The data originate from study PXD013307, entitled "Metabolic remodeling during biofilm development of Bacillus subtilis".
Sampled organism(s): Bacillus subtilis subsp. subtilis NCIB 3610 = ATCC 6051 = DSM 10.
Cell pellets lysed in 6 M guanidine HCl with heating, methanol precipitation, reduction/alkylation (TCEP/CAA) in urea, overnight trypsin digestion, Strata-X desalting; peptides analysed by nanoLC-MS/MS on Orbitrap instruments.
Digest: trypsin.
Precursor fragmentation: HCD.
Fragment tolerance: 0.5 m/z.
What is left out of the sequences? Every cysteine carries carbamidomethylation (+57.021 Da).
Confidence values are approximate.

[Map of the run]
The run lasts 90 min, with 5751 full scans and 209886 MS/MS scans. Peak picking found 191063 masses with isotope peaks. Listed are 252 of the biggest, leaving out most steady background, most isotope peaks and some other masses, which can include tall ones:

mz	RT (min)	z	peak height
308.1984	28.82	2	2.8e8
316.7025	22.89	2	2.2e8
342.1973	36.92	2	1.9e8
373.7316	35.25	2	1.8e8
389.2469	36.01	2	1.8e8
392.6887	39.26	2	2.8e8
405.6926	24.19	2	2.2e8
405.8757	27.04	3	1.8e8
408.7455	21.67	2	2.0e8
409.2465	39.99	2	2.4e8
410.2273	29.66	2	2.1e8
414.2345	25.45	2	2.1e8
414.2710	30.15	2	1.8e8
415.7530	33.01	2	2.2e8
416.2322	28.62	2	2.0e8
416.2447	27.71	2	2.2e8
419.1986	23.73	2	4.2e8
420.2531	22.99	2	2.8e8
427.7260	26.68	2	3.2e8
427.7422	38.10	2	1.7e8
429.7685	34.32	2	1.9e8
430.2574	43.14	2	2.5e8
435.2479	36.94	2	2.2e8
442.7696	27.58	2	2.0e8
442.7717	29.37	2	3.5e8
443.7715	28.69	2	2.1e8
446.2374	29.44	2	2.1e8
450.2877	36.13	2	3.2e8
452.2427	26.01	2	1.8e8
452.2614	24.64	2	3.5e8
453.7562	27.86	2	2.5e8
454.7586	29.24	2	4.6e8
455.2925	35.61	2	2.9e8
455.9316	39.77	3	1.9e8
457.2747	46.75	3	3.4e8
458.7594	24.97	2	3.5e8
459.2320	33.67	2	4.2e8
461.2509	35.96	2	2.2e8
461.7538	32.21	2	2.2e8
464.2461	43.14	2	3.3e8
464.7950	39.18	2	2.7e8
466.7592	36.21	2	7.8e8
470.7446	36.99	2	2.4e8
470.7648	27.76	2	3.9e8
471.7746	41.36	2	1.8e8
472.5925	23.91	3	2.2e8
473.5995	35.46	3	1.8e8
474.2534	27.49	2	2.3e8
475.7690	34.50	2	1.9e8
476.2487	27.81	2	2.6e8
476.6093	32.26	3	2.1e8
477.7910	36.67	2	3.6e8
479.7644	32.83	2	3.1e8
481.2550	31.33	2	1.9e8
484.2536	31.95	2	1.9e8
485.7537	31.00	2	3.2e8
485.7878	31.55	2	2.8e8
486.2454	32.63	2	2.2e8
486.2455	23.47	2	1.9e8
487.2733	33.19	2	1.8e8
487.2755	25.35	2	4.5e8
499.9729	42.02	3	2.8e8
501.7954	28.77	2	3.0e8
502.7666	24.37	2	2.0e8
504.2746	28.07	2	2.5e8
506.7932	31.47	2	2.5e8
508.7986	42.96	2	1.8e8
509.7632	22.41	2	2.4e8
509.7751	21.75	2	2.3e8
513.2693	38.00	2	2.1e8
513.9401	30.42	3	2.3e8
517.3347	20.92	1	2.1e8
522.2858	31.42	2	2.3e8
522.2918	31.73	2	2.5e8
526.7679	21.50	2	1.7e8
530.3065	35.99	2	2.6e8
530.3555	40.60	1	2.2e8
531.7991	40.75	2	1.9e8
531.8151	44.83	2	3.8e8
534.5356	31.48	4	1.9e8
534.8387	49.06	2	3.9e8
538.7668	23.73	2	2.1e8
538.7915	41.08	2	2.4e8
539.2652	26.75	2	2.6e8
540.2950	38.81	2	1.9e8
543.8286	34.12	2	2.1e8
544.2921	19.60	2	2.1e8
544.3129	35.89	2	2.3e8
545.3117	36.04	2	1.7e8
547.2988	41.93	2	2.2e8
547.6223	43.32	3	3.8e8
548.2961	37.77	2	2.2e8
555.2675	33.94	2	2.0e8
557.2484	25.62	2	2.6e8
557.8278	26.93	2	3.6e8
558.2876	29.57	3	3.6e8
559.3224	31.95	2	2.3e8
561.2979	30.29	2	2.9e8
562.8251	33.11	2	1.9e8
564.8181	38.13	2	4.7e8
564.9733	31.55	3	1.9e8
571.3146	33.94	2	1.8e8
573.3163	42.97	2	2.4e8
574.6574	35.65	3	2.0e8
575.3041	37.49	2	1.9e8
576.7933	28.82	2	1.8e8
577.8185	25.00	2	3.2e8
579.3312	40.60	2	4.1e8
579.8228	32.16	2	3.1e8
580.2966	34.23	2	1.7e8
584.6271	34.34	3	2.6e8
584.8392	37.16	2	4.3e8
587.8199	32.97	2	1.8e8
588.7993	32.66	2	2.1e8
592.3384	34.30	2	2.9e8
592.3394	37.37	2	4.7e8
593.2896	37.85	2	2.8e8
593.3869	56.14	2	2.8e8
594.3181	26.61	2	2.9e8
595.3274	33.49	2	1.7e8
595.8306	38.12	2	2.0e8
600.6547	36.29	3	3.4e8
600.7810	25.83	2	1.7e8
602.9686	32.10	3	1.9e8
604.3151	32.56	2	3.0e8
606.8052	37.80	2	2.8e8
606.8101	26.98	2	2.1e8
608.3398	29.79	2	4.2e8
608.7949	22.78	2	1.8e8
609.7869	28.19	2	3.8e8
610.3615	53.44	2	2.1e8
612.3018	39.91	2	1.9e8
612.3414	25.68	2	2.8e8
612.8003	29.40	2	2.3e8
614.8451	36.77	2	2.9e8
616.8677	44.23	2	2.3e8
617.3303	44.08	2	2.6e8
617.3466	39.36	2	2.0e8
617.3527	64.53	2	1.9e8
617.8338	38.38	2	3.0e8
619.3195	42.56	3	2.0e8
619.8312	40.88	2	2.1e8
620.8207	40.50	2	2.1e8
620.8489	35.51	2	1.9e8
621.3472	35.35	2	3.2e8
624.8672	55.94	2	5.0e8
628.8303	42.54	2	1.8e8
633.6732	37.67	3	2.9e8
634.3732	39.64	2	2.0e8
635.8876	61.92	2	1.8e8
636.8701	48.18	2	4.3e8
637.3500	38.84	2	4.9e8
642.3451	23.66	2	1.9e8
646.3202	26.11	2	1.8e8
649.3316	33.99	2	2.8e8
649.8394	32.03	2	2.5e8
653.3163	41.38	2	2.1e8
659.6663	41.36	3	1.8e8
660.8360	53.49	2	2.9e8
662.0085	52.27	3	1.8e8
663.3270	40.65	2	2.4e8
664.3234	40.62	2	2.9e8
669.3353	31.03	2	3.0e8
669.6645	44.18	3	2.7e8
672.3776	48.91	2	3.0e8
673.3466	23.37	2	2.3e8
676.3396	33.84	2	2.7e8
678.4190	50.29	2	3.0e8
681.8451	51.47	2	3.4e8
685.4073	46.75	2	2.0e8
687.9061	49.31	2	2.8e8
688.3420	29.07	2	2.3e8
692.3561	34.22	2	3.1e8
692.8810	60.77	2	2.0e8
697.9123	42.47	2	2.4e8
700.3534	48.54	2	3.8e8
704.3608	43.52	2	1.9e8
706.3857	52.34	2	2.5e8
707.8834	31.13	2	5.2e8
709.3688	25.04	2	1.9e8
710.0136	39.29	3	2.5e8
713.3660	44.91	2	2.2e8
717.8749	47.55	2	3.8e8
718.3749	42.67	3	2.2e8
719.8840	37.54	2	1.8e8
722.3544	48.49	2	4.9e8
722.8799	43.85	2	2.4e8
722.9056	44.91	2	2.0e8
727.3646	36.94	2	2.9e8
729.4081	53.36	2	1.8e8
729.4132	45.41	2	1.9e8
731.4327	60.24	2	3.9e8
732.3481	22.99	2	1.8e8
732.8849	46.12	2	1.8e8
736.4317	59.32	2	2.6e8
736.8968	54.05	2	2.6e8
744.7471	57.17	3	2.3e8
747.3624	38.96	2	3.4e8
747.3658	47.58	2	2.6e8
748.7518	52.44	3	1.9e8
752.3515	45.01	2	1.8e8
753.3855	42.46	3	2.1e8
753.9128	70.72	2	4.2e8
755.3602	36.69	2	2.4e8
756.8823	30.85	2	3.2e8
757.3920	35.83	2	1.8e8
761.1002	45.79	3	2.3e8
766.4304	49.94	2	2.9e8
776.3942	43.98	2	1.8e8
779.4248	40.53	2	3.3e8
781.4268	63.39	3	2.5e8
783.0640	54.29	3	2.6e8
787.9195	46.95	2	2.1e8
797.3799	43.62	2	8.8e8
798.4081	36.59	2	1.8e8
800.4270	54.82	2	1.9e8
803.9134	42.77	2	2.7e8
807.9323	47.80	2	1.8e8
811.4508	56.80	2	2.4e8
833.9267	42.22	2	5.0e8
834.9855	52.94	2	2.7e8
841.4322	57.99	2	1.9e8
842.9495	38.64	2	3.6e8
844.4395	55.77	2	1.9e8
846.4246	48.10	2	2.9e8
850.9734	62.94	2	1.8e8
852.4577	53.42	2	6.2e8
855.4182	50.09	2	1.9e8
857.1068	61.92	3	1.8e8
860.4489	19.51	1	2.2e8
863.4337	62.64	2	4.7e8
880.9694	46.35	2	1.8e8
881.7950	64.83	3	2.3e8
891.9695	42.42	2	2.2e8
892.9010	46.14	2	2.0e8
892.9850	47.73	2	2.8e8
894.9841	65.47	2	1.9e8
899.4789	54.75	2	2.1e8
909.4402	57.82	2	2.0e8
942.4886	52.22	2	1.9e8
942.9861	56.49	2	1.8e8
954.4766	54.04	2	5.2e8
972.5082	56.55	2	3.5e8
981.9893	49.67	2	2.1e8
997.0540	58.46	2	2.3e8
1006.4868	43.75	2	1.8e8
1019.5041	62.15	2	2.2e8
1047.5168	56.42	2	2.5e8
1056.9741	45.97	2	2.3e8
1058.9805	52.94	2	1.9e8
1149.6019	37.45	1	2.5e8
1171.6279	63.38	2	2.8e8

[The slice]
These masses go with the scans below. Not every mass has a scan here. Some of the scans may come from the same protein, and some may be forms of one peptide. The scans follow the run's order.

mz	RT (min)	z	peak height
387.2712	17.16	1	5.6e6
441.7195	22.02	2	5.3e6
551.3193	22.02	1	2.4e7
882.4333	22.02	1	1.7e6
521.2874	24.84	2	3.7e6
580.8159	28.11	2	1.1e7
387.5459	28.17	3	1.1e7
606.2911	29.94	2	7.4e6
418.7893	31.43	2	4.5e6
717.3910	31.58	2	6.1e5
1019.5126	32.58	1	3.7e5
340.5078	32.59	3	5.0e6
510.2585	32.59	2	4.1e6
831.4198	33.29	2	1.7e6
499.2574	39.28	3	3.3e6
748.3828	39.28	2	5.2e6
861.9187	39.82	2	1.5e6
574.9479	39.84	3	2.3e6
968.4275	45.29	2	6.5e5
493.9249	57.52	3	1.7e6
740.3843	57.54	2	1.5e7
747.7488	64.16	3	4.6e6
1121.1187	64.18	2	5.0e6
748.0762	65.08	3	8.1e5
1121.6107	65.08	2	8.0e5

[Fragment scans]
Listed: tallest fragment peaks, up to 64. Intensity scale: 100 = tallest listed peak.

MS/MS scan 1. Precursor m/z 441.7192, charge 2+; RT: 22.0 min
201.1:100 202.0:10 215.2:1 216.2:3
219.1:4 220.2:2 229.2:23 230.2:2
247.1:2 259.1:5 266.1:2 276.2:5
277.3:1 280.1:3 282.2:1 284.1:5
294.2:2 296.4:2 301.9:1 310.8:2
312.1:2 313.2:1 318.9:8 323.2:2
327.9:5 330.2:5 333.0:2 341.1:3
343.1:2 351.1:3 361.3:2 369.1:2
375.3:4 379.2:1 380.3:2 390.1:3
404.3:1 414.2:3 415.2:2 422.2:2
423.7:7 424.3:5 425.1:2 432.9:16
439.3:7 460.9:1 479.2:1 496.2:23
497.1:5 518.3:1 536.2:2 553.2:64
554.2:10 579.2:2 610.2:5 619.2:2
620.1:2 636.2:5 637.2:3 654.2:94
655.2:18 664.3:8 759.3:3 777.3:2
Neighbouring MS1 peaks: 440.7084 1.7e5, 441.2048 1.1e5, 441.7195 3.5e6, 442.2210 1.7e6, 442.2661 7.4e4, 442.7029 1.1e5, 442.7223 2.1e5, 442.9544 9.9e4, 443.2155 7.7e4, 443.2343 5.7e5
Candidate: DLTGGYTR
Confidence: high, 98%
Protein: ABC-type transporter ATP-binding protein EcsA (ecsA, P55339)
Peak identities:
- 201.1: a2
- 229.2: b2
- 259.1: y2-17
- 276.2: y2
- 312.1: b3-18
- 330.2: b3
- 369.1: b4-18
- 432.9: parent-18^2
- 439.3: y3
- 496.2: y4
- 497.1: y4 13C
- 553.2: y5
- 554.2: y5 13C
- 654.2: y6
- 655.2: y6 13C

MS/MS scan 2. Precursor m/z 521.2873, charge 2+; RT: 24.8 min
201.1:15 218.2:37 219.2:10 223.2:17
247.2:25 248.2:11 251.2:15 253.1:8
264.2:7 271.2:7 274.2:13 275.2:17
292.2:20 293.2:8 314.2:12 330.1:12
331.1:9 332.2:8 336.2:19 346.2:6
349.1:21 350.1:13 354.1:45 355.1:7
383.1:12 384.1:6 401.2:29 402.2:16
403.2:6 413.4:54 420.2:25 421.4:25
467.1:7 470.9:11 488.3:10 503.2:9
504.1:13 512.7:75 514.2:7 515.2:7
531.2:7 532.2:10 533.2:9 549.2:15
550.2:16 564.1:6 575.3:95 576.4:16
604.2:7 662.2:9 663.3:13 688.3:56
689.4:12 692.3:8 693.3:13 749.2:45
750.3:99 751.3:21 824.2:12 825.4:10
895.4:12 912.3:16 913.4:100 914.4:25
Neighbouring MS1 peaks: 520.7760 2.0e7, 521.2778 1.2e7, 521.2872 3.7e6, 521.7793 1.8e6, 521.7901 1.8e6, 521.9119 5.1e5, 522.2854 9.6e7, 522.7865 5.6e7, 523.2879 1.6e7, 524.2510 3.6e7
Candidate: TDHISTVLR
Confidence: medium, 80%
Protein: Putative HMP/thiamine-binding protein YkoF (ykoF, O34911), if the peptide is right
Peak identities:
- 271.2: y2-17
- 336.2: b3-18
- 354.1: b3
- 355.1: b3 13C
- 413.4: y7^2
- 467.1: b4
- 470.9: y8^2
- 488.3: y4
- 512.7: parent-18^2
- 575.3: y5
- 576.4: y5 13C
- 688.3: y6
- 689.4: y6 13C

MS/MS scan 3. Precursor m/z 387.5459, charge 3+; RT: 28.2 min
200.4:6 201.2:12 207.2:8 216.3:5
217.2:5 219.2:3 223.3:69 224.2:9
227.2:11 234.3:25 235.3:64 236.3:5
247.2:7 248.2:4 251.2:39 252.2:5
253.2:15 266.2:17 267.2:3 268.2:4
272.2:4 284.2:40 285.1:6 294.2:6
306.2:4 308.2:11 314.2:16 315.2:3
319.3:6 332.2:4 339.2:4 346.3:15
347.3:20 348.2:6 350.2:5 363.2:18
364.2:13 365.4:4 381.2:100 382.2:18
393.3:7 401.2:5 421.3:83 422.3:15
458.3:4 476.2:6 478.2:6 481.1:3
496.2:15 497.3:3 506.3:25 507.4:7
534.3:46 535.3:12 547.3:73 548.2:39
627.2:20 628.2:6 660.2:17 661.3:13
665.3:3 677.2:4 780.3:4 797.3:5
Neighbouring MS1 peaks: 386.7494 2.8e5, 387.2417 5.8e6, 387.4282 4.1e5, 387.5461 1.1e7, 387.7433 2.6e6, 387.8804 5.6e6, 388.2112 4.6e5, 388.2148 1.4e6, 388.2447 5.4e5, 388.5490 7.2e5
Candidate: HIIGLMDPHK
Confidence: high, 99%
Protein: ABC-type transporter ATP-binding protein EcsA (ecsA, P55339)
Peak identities:
- 223.3: a2
- 251.2: b2
- 266.2: y2-18
- 284.2: y2
- 314.2: y5^2
- 346.3: b3-18
- 363.2: y3-18
- 381.2: y3
- 382.2: y3 13C
- 421.3: b4
- 422.3: b4 13C
- 478.2: y4-18
- 496.2: y4
- 497.3: y4 13C
- 534.3: b5
- 535.3: b5 13C
- 627.2: y5
- 628.2: y5 13C

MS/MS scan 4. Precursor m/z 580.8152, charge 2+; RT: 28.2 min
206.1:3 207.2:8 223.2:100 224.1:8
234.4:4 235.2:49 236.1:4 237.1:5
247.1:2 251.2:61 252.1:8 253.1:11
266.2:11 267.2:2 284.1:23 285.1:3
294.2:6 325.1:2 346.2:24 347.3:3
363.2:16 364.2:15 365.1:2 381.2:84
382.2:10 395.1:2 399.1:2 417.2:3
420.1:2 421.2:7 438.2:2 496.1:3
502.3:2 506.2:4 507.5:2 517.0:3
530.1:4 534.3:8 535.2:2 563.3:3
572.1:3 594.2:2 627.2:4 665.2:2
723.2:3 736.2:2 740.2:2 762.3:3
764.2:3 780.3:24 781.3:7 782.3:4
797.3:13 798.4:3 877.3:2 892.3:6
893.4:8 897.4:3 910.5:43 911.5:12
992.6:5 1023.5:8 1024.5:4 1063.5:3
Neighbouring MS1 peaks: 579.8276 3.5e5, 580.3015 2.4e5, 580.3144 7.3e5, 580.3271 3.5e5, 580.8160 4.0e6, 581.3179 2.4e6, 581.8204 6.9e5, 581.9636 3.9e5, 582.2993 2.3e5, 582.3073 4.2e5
Same neutral mass as scan 3, in a different charge state and at about the same time. Shared peaks include scan 3's b2, b4, b5, y2, y3, y4 and y5.
Candidate: HIIGLMDPHK
Confidence: high, 99%
Protein: ABC-type transporter ATP-binding protein EcsA (ecsA, P55339)
Peak identities:
- 223.2: a2
- 251.2: b2
- 266.2: y2-18
- 284.1: y2
- 346.2: b3-18
- 363.2: y3-18
- 381.2: y3
- 382.2: y3 13C
- 421.2: b4
- 496.1: y4
- 534.3: b5
- 535.2: b5 13C
- 627.2: y5
- 665.2: b6
- 723.2: y6-17
- 762.3: b7-18
- 780.3: b7
- 781.3: b7 13C
- 797.3: y7
- 798.4: y7 13C
- 877.3: b8
- 893.4: y8-17
- 910.5: y8
- 911.5: y8 13C
- 1023.5: y9
- 1024.5: y9 13C

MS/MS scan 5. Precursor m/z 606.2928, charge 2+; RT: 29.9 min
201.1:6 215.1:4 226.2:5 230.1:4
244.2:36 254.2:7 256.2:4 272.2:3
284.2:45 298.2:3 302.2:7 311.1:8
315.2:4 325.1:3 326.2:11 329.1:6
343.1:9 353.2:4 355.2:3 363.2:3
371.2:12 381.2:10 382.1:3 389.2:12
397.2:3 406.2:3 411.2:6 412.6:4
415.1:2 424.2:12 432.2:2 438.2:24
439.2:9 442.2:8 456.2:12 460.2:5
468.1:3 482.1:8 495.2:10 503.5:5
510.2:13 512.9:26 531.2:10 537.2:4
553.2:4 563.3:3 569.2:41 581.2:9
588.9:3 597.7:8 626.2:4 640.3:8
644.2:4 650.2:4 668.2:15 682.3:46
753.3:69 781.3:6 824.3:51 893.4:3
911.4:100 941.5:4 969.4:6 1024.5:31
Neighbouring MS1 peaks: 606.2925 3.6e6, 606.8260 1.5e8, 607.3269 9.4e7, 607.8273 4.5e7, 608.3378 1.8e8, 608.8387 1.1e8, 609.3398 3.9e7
Candidate: no confident match

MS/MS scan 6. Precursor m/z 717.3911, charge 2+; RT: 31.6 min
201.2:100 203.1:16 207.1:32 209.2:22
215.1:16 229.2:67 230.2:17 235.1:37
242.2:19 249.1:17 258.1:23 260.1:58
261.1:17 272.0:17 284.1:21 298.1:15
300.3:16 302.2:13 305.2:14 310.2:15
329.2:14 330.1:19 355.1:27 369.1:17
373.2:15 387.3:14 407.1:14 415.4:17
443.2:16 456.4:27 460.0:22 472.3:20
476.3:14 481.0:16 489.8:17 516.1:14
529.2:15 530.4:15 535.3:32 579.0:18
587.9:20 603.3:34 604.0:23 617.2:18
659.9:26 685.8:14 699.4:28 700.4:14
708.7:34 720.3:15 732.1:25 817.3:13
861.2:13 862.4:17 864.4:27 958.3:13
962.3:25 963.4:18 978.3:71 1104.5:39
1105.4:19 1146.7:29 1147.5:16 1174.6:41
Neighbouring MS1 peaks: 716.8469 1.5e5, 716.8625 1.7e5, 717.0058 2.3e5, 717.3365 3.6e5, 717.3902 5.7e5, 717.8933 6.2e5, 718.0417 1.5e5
Relative to scan 1, the neutral mass is about 551.34 Da heavier. Recurring here: that scan's b2 and b3. Shifted by that mass: scan 1's y5 to 1104.5 (y10 here).
Candidate: DLTGGYTRNPVLK
Confidence: high, 99%
Protein: ABC-type transporter ATP-binding protein EcsA (ecsA, P55339)
Peak identities:
- 201.2: a2
- 229.2: b2
- 242.2: y2-18
- 260.1: y2
- 302.2: a3
- 330.1: b3
- 369.1: b4-18
- 387.3: b4
- 456.4: y4
- 603.3: y11^2
- 659.9: y12^2
- 708.7: parent-18^2
- 864.4: b8
- 978.3: b9
- 1104.5: y10
- 1105.4: y10 13C
- 1174.6: b11

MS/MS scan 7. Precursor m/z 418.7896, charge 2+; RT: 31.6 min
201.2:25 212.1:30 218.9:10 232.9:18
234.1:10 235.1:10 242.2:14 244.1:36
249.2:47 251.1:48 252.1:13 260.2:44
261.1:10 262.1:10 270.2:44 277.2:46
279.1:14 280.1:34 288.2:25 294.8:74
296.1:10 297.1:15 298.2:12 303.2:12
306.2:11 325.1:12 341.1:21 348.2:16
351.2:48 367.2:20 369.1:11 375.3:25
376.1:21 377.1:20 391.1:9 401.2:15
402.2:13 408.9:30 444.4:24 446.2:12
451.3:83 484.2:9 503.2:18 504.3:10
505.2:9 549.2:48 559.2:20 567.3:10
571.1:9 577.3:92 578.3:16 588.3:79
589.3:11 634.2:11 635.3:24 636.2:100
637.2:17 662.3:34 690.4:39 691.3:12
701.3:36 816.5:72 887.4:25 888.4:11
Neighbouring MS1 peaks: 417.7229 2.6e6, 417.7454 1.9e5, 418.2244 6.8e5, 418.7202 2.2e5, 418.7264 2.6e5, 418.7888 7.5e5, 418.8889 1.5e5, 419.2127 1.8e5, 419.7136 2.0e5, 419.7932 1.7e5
Candidate: RLPPLLK
Confidence: fairly high, 95%
Protein: ABC-type transporter ATP-binding protein EcsA (ecsA, P55339) (or a close relative)
Peak identities:
- 242.2: a2 or y2-18
- 260.2: y2
- 270.2: b2
- 367.2: b3
- 446.2: b4-18
- 567.3: y5
- 577.3: b5
- 578.3: b5 13C
- 690.4: b6
- 691.3: b6 13C

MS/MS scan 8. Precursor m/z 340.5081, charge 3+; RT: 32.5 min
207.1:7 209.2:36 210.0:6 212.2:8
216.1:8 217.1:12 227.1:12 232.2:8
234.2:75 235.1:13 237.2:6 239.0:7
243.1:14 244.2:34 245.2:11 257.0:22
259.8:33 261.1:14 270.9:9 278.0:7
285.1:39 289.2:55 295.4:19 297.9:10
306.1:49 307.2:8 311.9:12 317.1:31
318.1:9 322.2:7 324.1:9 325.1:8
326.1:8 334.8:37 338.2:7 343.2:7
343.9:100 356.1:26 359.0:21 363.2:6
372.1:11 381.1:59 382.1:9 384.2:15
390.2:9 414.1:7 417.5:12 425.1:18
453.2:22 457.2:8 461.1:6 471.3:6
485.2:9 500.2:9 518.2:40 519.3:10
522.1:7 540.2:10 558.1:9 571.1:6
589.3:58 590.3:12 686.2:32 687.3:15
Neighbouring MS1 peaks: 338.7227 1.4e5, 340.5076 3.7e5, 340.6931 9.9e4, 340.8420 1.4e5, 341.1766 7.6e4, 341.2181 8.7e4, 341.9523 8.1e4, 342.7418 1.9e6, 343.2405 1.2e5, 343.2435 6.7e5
Candidate: WFPAHFSK
Confidence: high, 99%
Protein: ABC-type transporter ATP-binding protein EcsA (ecsA, P55339)
Peak identities:
- 217.1: y2-17
- 234.2: y2
- 259.8: y4^2
- 295.4: y5^2
- 306.1: a2
- 343.9: y6^2
- 363.2: y3-18
- 381.1: y3
- 382.1: y3 13C
- 417.5: y7^2
- 518.2: y4
- 519.3: y4 13C
- 589.3: y5
- 590.3: y5 13C
- 686.2: y6
- 687.3: y6 13C

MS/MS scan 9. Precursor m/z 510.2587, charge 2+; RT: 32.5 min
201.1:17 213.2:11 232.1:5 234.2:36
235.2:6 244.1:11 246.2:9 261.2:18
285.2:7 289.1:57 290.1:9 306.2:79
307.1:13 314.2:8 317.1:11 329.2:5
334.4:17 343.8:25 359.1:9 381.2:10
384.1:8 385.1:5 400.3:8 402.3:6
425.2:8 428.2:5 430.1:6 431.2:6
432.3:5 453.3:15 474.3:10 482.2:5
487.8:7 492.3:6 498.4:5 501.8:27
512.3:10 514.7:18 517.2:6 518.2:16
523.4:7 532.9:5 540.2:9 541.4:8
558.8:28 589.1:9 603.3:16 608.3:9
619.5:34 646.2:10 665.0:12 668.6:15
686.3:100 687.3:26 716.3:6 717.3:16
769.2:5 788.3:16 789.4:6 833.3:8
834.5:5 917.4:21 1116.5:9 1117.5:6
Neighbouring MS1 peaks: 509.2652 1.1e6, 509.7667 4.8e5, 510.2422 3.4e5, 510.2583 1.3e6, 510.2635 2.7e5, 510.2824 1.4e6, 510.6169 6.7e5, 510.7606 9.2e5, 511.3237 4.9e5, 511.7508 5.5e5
The same neutral mass as scan 8, in a different charge state and at about the same time. Shared peaks include scan 8's y2, y3, y4, y5, y6 and y6^2.
Candidate: WFPAHFSK
Confidence: high, 99%
Protein: ABC-type transporter ATP-binding protein EcsA (ecsA, P55339)
Peak identities:
- 234.2: y2
- 306.2: a2
- 343.8: y6^2
- 381.2: y3
- 431.2: b3
- 518.2: y4
- 589.1: y5
- 686.3: y6
- 687.3: y6 13C
- 833.3: y7
- 834.5: y7 13C

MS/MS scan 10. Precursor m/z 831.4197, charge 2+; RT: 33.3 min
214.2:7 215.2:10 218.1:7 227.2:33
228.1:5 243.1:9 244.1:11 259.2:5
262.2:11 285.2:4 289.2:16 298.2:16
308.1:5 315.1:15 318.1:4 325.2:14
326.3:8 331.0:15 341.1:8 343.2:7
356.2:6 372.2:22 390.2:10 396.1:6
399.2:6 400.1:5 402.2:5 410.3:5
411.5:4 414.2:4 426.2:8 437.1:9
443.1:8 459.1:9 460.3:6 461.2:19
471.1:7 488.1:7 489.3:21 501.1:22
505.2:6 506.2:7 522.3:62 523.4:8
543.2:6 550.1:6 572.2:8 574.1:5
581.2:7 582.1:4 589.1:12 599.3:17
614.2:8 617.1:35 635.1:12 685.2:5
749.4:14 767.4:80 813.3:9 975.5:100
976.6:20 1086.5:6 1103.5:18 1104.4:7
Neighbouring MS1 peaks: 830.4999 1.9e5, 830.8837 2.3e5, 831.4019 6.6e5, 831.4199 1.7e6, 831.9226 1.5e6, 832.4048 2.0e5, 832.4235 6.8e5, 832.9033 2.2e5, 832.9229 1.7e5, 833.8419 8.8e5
Candidate: IIATCQPENIPSYR
Confidence: high, 99%
Protein: Uncharacterized N-acetyltransferase YnaD (ynaD, P94482)
Peak identities:
- 227.2: b2
- 298.2: b3
- 399.2: b4
- 505.2: y4-17
- 522.3: y4
- 523.4: y4 13C
- 749.4: y6
- 767.4: b7-17
- 975.5: y8
- 976.6: y8 13C
- 1086.5: y9-17
- 1103.5: y9
- 1104.4: y9 13C

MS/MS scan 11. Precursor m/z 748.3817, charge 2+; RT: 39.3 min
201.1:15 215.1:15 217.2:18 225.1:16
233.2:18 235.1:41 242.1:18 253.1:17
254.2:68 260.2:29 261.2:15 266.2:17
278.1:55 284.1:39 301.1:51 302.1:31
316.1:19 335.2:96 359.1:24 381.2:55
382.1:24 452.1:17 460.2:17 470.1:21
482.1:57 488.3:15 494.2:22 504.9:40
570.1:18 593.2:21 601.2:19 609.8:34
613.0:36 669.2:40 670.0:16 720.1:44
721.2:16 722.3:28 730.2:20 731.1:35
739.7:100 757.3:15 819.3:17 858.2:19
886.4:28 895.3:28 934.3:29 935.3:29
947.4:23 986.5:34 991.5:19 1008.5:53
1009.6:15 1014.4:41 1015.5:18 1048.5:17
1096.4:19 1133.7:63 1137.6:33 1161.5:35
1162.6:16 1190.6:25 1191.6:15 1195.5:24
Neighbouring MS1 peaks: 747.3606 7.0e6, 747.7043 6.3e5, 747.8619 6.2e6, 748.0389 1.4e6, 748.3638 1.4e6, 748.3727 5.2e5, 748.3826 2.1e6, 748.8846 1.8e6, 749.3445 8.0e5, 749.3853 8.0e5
Candidate: GTLSELREQFGMK
Confidence: high, 99%
Protein: ABC-type transporter ATP-binding protein EcsA (ecsA, P55339)
Peak identities:
- 254.2: b3-18
- 260.2: y2-18
- 278.1: y2
- 335.2: y3
- 359.1: b4
- 460.2: a5
- 470.1: b5-18
- 482.1: y4
- 488.3: b5
- 504.9: y8^2
- 593.2: y5-17
- 601.2: b6
- 609.8: b11^2
- 613.0: y10^2
- 669.2: y11^2
- 720.1: y12^2
- 722.3: y6-17
- 739.7: parent-18^2
- 757.3: b7
- 886.4: b8
- 895.3: y7
- 991.5: y8-17
- 1008.5: y8
- 1009.6: y8 13C
- 1014.4: b9
- 1015.5: b9 13C
- 1137.6: y9
- 1161.5: b10
- 1162.6: b10 13C

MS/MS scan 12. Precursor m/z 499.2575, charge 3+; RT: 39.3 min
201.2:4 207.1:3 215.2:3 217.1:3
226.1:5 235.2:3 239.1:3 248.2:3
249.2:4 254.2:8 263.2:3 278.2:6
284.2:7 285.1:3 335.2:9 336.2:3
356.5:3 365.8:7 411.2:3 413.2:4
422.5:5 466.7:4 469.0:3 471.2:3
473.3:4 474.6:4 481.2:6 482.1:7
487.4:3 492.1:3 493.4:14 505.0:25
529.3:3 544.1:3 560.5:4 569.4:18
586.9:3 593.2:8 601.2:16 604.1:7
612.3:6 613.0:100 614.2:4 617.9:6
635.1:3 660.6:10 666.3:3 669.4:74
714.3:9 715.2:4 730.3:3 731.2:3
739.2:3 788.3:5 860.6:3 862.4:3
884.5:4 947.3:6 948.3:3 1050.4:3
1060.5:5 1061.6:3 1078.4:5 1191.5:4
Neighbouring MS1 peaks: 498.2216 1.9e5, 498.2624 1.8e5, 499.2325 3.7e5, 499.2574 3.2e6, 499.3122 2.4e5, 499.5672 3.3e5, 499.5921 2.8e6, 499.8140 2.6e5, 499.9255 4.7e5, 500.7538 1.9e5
Same neutral mass as scan 11, at another charge and at about the same time. Recurring here: scan 11's b6, y2, y3, y4, y8^2, y10^2 and y11^2.
Candidate: GTLSELREQFGMK
Confidence: high, 99%
Protein: ABC-type transporter ATP-binding protein EcsA (ecsA, P55339)
Peak identities:
- 254.2: b3-18
- 278.2: y2
- 335.2: y3
- 482.1: y4
- 493.4: parent-18^3
- 505.0: y8^2
- 569.4: y9^2
- 593.2: y5-17
- 601.2: b6
- 613.0: y10^2
- 660.6: y11-18^2 or y11-17^2
- 669.4: y11^2
- 739.2: y6

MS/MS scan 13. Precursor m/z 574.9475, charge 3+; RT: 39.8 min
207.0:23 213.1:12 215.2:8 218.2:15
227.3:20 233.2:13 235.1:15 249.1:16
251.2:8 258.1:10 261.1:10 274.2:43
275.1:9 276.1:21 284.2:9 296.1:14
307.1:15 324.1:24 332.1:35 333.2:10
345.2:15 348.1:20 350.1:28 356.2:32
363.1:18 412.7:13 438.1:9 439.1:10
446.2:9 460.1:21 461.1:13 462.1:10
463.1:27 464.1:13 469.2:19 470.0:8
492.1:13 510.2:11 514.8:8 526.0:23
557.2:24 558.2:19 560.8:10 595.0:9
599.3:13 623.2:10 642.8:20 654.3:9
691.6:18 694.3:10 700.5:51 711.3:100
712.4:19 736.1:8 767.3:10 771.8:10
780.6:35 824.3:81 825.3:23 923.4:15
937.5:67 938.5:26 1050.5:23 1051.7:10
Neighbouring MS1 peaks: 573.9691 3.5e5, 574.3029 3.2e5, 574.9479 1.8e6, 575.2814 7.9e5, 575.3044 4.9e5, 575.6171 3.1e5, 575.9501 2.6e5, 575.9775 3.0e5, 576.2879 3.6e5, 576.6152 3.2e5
Candidate: YCDSFIILHNGEVR
Confidence: high, 99%
Protein: ABC-type transporter ATP-binding protein EcsA (ecsA, P55339)
Peak identities:
- 274.2: y2
- 296.1: a2
- 324.1: b2
- 356.2: y6^2
- 412.7: y7^2
- 439.1: b3
- 460.1: y4
- 469.2: y8^2
- 526.0: y9^2 or b4
- 557.2: y5-17
- 599.3: y10^2
- 642.8: y11^2
- 700.5: y12^2
- 711.3: y6
- 712.4: y6 13C
- 780.6: y13^2
- 824.3: y7
- 825.3: y7 13C
- 937.5: y8
- 938.5: y8 13C
- 1050.5: y9
- 1051.7: y9 13C

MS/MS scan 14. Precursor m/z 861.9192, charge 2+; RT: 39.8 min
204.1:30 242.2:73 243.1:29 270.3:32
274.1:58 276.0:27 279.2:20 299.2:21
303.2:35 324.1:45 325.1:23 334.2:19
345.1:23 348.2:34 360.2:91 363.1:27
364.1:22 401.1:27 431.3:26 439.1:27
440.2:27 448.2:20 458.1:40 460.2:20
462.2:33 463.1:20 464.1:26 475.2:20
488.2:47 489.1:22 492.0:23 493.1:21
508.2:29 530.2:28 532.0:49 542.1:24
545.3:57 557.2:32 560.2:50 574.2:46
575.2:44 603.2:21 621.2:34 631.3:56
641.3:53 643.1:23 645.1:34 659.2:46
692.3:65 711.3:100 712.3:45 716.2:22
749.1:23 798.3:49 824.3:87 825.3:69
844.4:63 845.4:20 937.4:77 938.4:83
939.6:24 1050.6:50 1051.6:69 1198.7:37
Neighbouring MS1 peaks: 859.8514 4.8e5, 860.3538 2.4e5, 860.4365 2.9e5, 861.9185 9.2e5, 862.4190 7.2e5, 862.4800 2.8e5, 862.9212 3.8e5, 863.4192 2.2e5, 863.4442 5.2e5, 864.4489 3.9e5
The same neutral mass as scan 13, in a different charge state and at about the same time. The peaks in common include scan 13's b3, y2, y4, y6, y7, y8, y9 and y11^2.
Candidate: YCDSFIILHNGEVR
Confidence: high, 99%
Protein: ABC-type transporter ATP-binding protein EcsA (ecsA, P55339)
Peak identities:
- 274.1: y2
- 324.1: b2
- 439.1: b3
- 460.2: y4
- 508.2: b4-18
- 574.2: y5
- 643.1: y11^2
- 711.3: y6
- 712.3: y6 13C
- 824.3: y7
- 937.4: y8
- 1050.6: y9

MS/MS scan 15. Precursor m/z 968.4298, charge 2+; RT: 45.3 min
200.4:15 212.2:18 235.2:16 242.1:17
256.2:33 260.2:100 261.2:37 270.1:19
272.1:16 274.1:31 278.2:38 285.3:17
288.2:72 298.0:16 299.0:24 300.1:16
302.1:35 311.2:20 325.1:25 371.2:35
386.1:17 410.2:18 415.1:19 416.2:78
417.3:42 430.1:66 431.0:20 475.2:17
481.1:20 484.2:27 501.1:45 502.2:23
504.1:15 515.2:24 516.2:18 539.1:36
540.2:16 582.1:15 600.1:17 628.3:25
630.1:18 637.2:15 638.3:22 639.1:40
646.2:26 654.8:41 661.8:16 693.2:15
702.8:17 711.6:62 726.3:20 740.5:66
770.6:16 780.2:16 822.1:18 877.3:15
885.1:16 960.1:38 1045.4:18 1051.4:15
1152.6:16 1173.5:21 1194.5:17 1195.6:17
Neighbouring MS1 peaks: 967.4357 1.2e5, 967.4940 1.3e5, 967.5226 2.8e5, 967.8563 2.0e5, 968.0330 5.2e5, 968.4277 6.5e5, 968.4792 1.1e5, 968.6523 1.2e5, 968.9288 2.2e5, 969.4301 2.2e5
Candidate: DWQAVYEYTSDSNVMK
Confidence: high, 99%
Protein: Uncharacterized N-acetyltransferase YnaD (ynaD, P94482)
Peak identities:
- 260.2: y2-18
- 274.1: a2
- 278.2: y2
- 302.1: b2
- 430.1: b3
- 431.0: b3 13C
- 484.2: b4-17
- 501.1: b4
- 582.1: b5-18
- 600.1: b5
- 693.2: y6
- 780.2: y7
- 1173.5: y10

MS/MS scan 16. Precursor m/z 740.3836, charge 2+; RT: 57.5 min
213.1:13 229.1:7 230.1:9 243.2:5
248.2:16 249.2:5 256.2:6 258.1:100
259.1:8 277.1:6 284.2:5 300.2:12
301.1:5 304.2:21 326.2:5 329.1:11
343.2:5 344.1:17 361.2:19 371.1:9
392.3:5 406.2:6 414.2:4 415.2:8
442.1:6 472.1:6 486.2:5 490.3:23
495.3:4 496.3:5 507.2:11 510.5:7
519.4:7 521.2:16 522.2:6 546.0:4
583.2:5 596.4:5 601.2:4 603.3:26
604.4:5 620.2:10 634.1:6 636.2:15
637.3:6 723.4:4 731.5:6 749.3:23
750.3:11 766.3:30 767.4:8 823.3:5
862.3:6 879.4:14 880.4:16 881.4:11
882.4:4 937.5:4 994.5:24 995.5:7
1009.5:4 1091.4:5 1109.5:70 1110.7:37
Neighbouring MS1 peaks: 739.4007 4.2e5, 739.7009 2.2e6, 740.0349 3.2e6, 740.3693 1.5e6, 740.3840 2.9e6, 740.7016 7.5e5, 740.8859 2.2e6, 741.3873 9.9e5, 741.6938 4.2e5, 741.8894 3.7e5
Candidate: DAALDDLYLELTK
Confidence: high, 99%
Protein: ABC-type transporter ATP-binding protein EcsA (ecsA, P55339)
Peak identities:
- 230.1: a3 or y2-18
- 248.2: y2
- 258.1: b3
- 344.1: y3-17
- 361.2: y3
- 371.1: b4
- 472.1: y4-18
- 486.2: b5
- 490.3: y4
- 583.2: b6-18
- 601.2: b6
- 603.3: y5
- 604.4: y5 13C
- 749.3: y6-17
- 750.3: y6-17 13C
- 766.3: y6
- 767.4: y6 13C
- 879.4: y7
- 994.5: y8
- 995.5: y8 13C
- 1109.5: y9
- 1110.7: y9 13C

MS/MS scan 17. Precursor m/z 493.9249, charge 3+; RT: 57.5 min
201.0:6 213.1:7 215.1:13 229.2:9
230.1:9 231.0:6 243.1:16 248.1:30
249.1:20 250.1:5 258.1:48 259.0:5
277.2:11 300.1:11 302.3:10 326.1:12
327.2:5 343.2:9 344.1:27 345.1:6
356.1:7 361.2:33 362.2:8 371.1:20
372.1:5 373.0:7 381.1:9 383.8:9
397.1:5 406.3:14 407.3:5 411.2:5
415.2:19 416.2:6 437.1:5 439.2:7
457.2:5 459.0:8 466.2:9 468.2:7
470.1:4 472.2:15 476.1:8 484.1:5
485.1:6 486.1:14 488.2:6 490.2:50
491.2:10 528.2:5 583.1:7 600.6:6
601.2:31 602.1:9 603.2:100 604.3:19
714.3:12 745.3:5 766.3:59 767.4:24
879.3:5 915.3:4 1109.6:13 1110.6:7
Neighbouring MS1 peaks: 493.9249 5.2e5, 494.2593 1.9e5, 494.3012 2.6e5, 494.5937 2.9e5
The same neutral mass as scan 16, at another charge and at about the same time. Shared peaks include that scan's b5, b6, y2, y3, y4, y5, y6 and y9.
Candidate: DAALDDLYLELTK
Confidence: high, 99%
Protein: ABC-type transporter ATP-binding protein EcsA (ecsA, P55339)
Peak identities:
- 230.1: a3 or y2-18
- 248.1: y2
- 258.1: b3
- 302.3: y5^2
- 343.2: y3-18 or a4
- 344.1: y3-17
- 361.2: y3
- 362.2: y3 13C
- 371.1: b4
- 372.1: b4 13C
- 383.8: y6^2
- 439.2: b8^2
- 468.2: b5-18
- 472.2: y4-18
- 486.1: b5
- 490.2: y4
- 491.2: y4 13C
- 601.2: b6
- 602.1: b6 13C
- 603.2: y5
- 604.3: y5 13C
- 714.3: b7
- 766.3: y6
- 767.4: y6 13C
- 1109.6: y9
- 1110.6: y9 13C

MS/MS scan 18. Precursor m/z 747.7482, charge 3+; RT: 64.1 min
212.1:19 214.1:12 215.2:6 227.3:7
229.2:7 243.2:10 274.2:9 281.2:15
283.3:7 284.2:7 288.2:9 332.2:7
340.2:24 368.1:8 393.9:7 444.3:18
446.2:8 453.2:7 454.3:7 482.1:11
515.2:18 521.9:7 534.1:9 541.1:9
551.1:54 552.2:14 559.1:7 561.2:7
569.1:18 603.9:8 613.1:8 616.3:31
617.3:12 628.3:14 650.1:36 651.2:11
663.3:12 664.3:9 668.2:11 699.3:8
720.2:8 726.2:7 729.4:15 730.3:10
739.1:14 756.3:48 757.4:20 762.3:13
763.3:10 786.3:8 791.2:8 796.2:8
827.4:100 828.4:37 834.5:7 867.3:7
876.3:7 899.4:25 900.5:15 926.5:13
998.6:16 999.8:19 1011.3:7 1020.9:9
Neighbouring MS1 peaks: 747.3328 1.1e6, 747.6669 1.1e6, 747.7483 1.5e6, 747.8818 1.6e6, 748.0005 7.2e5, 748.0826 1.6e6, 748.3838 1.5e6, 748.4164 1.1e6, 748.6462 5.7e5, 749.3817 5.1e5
Candidate: NVSFTLEPNQIVGLIGLNGAGK
Confidence: fairly high, 90%
Protein: ABC-type transporter ATP-binding protein EcsA (ecsA, P55339)
Peak identities:
- 214.1: b2
- 332.2: y4
- 446.2: y5
- 559.1: y6
- 616.3: y7
- 617.3: y7 13C
- 729.4: y8
- 899.4: y10
- 900.5: y10 13C
- 998.6: y11

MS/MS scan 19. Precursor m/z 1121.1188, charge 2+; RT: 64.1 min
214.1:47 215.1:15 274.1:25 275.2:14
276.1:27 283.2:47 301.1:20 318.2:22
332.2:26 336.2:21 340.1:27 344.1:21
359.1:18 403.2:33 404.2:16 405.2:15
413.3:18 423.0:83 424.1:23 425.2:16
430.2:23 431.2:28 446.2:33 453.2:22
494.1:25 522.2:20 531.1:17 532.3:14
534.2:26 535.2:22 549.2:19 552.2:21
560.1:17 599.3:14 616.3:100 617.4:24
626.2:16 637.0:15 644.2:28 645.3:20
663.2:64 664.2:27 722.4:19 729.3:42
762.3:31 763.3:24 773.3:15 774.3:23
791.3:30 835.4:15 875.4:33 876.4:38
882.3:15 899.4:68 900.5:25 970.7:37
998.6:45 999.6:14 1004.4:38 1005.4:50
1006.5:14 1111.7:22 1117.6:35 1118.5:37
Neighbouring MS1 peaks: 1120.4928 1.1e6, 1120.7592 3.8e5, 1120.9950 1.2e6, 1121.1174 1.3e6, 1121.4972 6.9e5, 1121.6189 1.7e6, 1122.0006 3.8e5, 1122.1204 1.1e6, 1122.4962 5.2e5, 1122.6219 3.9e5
The same neutral mass as scan 18, at another charge and at about the same time. Recurring here: scan 18's b2, y4, y5, y7, y8, y10 and y11.
Candidate: NVSFTLEPNQIVGLIGLNGAGK
Confidence: high, 99%
Protein: ABC-type transporter ATP-binding protein EcsA (ecsA, P55339)
Peak identities:
- 214.1: b2
- 283.2: b3-18
- 301.1: b3
- 332.2: y4
- 430.2: b4-18
- 431.2: b4-17
- 446.2: y5
- 531.1: b5-18
- 549.2: b5
- 599.3: y7-17
- 616.3: y7
- 617.4: y7 13C
- 644.2: b6-18
- 729.3: y8
- 773.3: b7-18
- 774.3: b7-17
- 791.3: b7
- 899.4: y10
- 900.5: y10 13C
- 998.6: y11
- 999.6: y11 13C
- 1111.7: y12

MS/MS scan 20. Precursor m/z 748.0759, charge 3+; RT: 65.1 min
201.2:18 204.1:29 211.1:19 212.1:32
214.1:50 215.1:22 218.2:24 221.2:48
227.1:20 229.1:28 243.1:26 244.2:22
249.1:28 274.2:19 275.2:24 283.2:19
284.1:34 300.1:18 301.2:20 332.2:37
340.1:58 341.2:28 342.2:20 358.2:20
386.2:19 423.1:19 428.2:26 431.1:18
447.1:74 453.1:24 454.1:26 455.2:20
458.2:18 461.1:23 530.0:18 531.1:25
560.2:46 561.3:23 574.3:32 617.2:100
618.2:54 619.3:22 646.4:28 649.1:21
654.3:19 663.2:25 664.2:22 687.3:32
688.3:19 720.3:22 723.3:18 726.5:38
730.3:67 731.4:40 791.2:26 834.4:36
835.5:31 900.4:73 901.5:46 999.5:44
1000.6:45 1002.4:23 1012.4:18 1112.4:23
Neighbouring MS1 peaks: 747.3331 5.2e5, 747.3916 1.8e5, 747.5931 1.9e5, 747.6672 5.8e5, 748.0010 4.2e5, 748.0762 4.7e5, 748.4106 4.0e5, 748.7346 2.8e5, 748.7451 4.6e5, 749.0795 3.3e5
Compared with scan 19, this peptide measures about 0.98 Da heavier. Shared peaks include that scan's b2, b3 and y4.
Candidate: NVSFTLEPNQIVGLIGLN(deam)GAGK
Confidence: high, 99%
Protein: ABC-type transporter ATP-binding protein EcsA (ecsA, P55339)
Peak identities:
- 204.1: y2
- 214.1: b2
- 275.2: y3
- 301.2: b3
- 332.2: y4
- 431.1: b4-17
- 447.1: y5
- 531.1: b5-18
- 560.2: y6
- 617.2: y7
- 726.5: y15^2
- 730.3: y8
- 731.4: y8 13C
- 791.2: b7 or y16^2
- 900.4: y10
- 901.5: y10 13C
- 999.5: y11
- 1002.4: b9
- 1112.4: b10-18

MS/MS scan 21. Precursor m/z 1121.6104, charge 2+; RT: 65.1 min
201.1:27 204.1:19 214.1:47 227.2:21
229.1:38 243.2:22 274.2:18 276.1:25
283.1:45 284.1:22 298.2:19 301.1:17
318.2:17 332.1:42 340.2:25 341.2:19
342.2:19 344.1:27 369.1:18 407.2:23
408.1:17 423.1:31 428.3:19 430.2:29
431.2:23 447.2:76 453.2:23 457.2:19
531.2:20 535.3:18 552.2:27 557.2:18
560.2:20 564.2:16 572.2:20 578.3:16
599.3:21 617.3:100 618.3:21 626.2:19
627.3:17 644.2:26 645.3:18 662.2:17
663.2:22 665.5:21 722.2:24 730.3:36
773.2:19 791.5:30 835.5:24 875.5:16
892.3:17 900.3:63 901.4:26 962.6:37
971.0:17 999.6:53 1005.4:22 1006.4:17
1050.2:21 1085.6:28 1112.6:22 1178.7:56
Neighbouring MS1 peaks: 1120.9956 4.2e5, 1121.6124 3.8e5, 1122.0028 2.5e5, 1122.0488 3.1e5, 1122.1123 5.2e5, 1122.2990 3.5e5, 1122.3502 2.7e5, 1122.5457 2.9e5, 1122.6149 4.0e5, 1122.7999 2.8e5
Same neutral mass as scan 20, at another charge and at about the same time. Recurring here: that scan's y2, y4, y5, y6, y7, y8, y10 and y11.
Candidate: NVSFTLEPNQIVGLIGLN(deam)GAGK
Confidence: high, 98%
Protein: ABC-type transporter ATP-binding protein EcsA (ecsA, P55339)
Peak identities:
- 204.1: y2
- 214.1: b2
- 283.1: b3-18
- 301.1: b3
- 332.1: y4
- 430.2: b4-18 or y5-17
- 447.2: y5
- 531.2: b5-18
- 560.2: y6
- 599.3: y7-18
- 617.3: y7
- 618.3: y7 13C
- 644.2: b6-18
- 662.2: b6
- 730.3: y8
- 773.2: b7-18
- 791.5: b7
- 900.3: y10
- 901.4: y10 13C
- 999.6: y11

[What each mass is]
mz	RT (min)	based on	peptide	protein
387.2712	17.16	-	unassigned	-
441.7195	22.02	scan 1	DLTGGYTR	ecsA
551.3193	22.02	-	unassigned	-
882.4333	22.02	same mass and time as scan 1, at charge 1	DLTGGYTR	ecsA
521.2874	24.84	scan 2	TDHISTVLR (uncertain)	ykoF, if the peptide is right
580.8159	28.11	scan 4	HIIGLMDPHK	ecsA
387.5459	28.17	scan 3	HIIGLMDPHK	ecsA
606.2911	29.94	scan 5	unassigned	-
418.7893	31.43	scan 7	RLPPLLK	ecsA (or a close relative)
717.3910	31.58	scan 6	DLTGGYTRNPVLK	ecsA
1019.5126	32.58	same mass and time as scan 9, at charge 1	WFPAHFSK	ecsA
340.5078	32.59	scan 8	WFPAHFSK	ecsA
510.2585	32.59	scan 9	WFPAHFSK	ecsA
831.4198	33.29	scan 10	IIATCQPENIPSYR	ynaD
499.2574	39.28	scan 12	GTLSELREQFGMK	ecsA
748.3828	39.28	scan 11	GTLSELREQFGMK	ecsA
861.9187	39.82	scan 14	YCDSFIILHNGEVR	ecsA
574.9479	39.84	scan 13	YCDSFIILHNGEVR	ecsA
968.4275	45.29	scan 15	DWQAVYEYTSDSNVMK	ynaD
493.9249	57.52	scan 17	DAALDDLYLELTK	ecsA
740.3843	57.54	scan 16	DAALDDLYLELTK	ecsA
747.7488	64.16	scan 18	NVSFTLEPNQIVGLIGLNGAGK	ecsA
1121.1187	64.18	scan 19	NVSFTLEPNQIVGLIGLNGAGK	ecsA
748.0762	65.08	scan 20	NVSFTLEPNQIVGLIGLN(deam)GAGK	ecsA
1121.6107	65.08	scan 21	NVSFTLEPNQIVGLIGLN(deam)GAGK	ecsA

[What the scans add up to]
- Scans 1, 3, 4, 6, 7, 8, 9, 11, 12, 13, 14, 16, 17, 18, 19, 20 and 21: 9 peptides of ABC-type transporter ATP-binding protein EcsA (ecsA, P55339). These scans cover residues 8-42, 48-57, 114-120, 130-137, 200-213 and 216-241 of its 247 residues. 1 of the peptides could also come from a close relative.
- Scans 10 and 15: 2 peptides of Uncharacterized N-acetyltransferase YnaD (ynaD, P94482). These scans cover residues 17-32 and 120-133 of its 170 residues.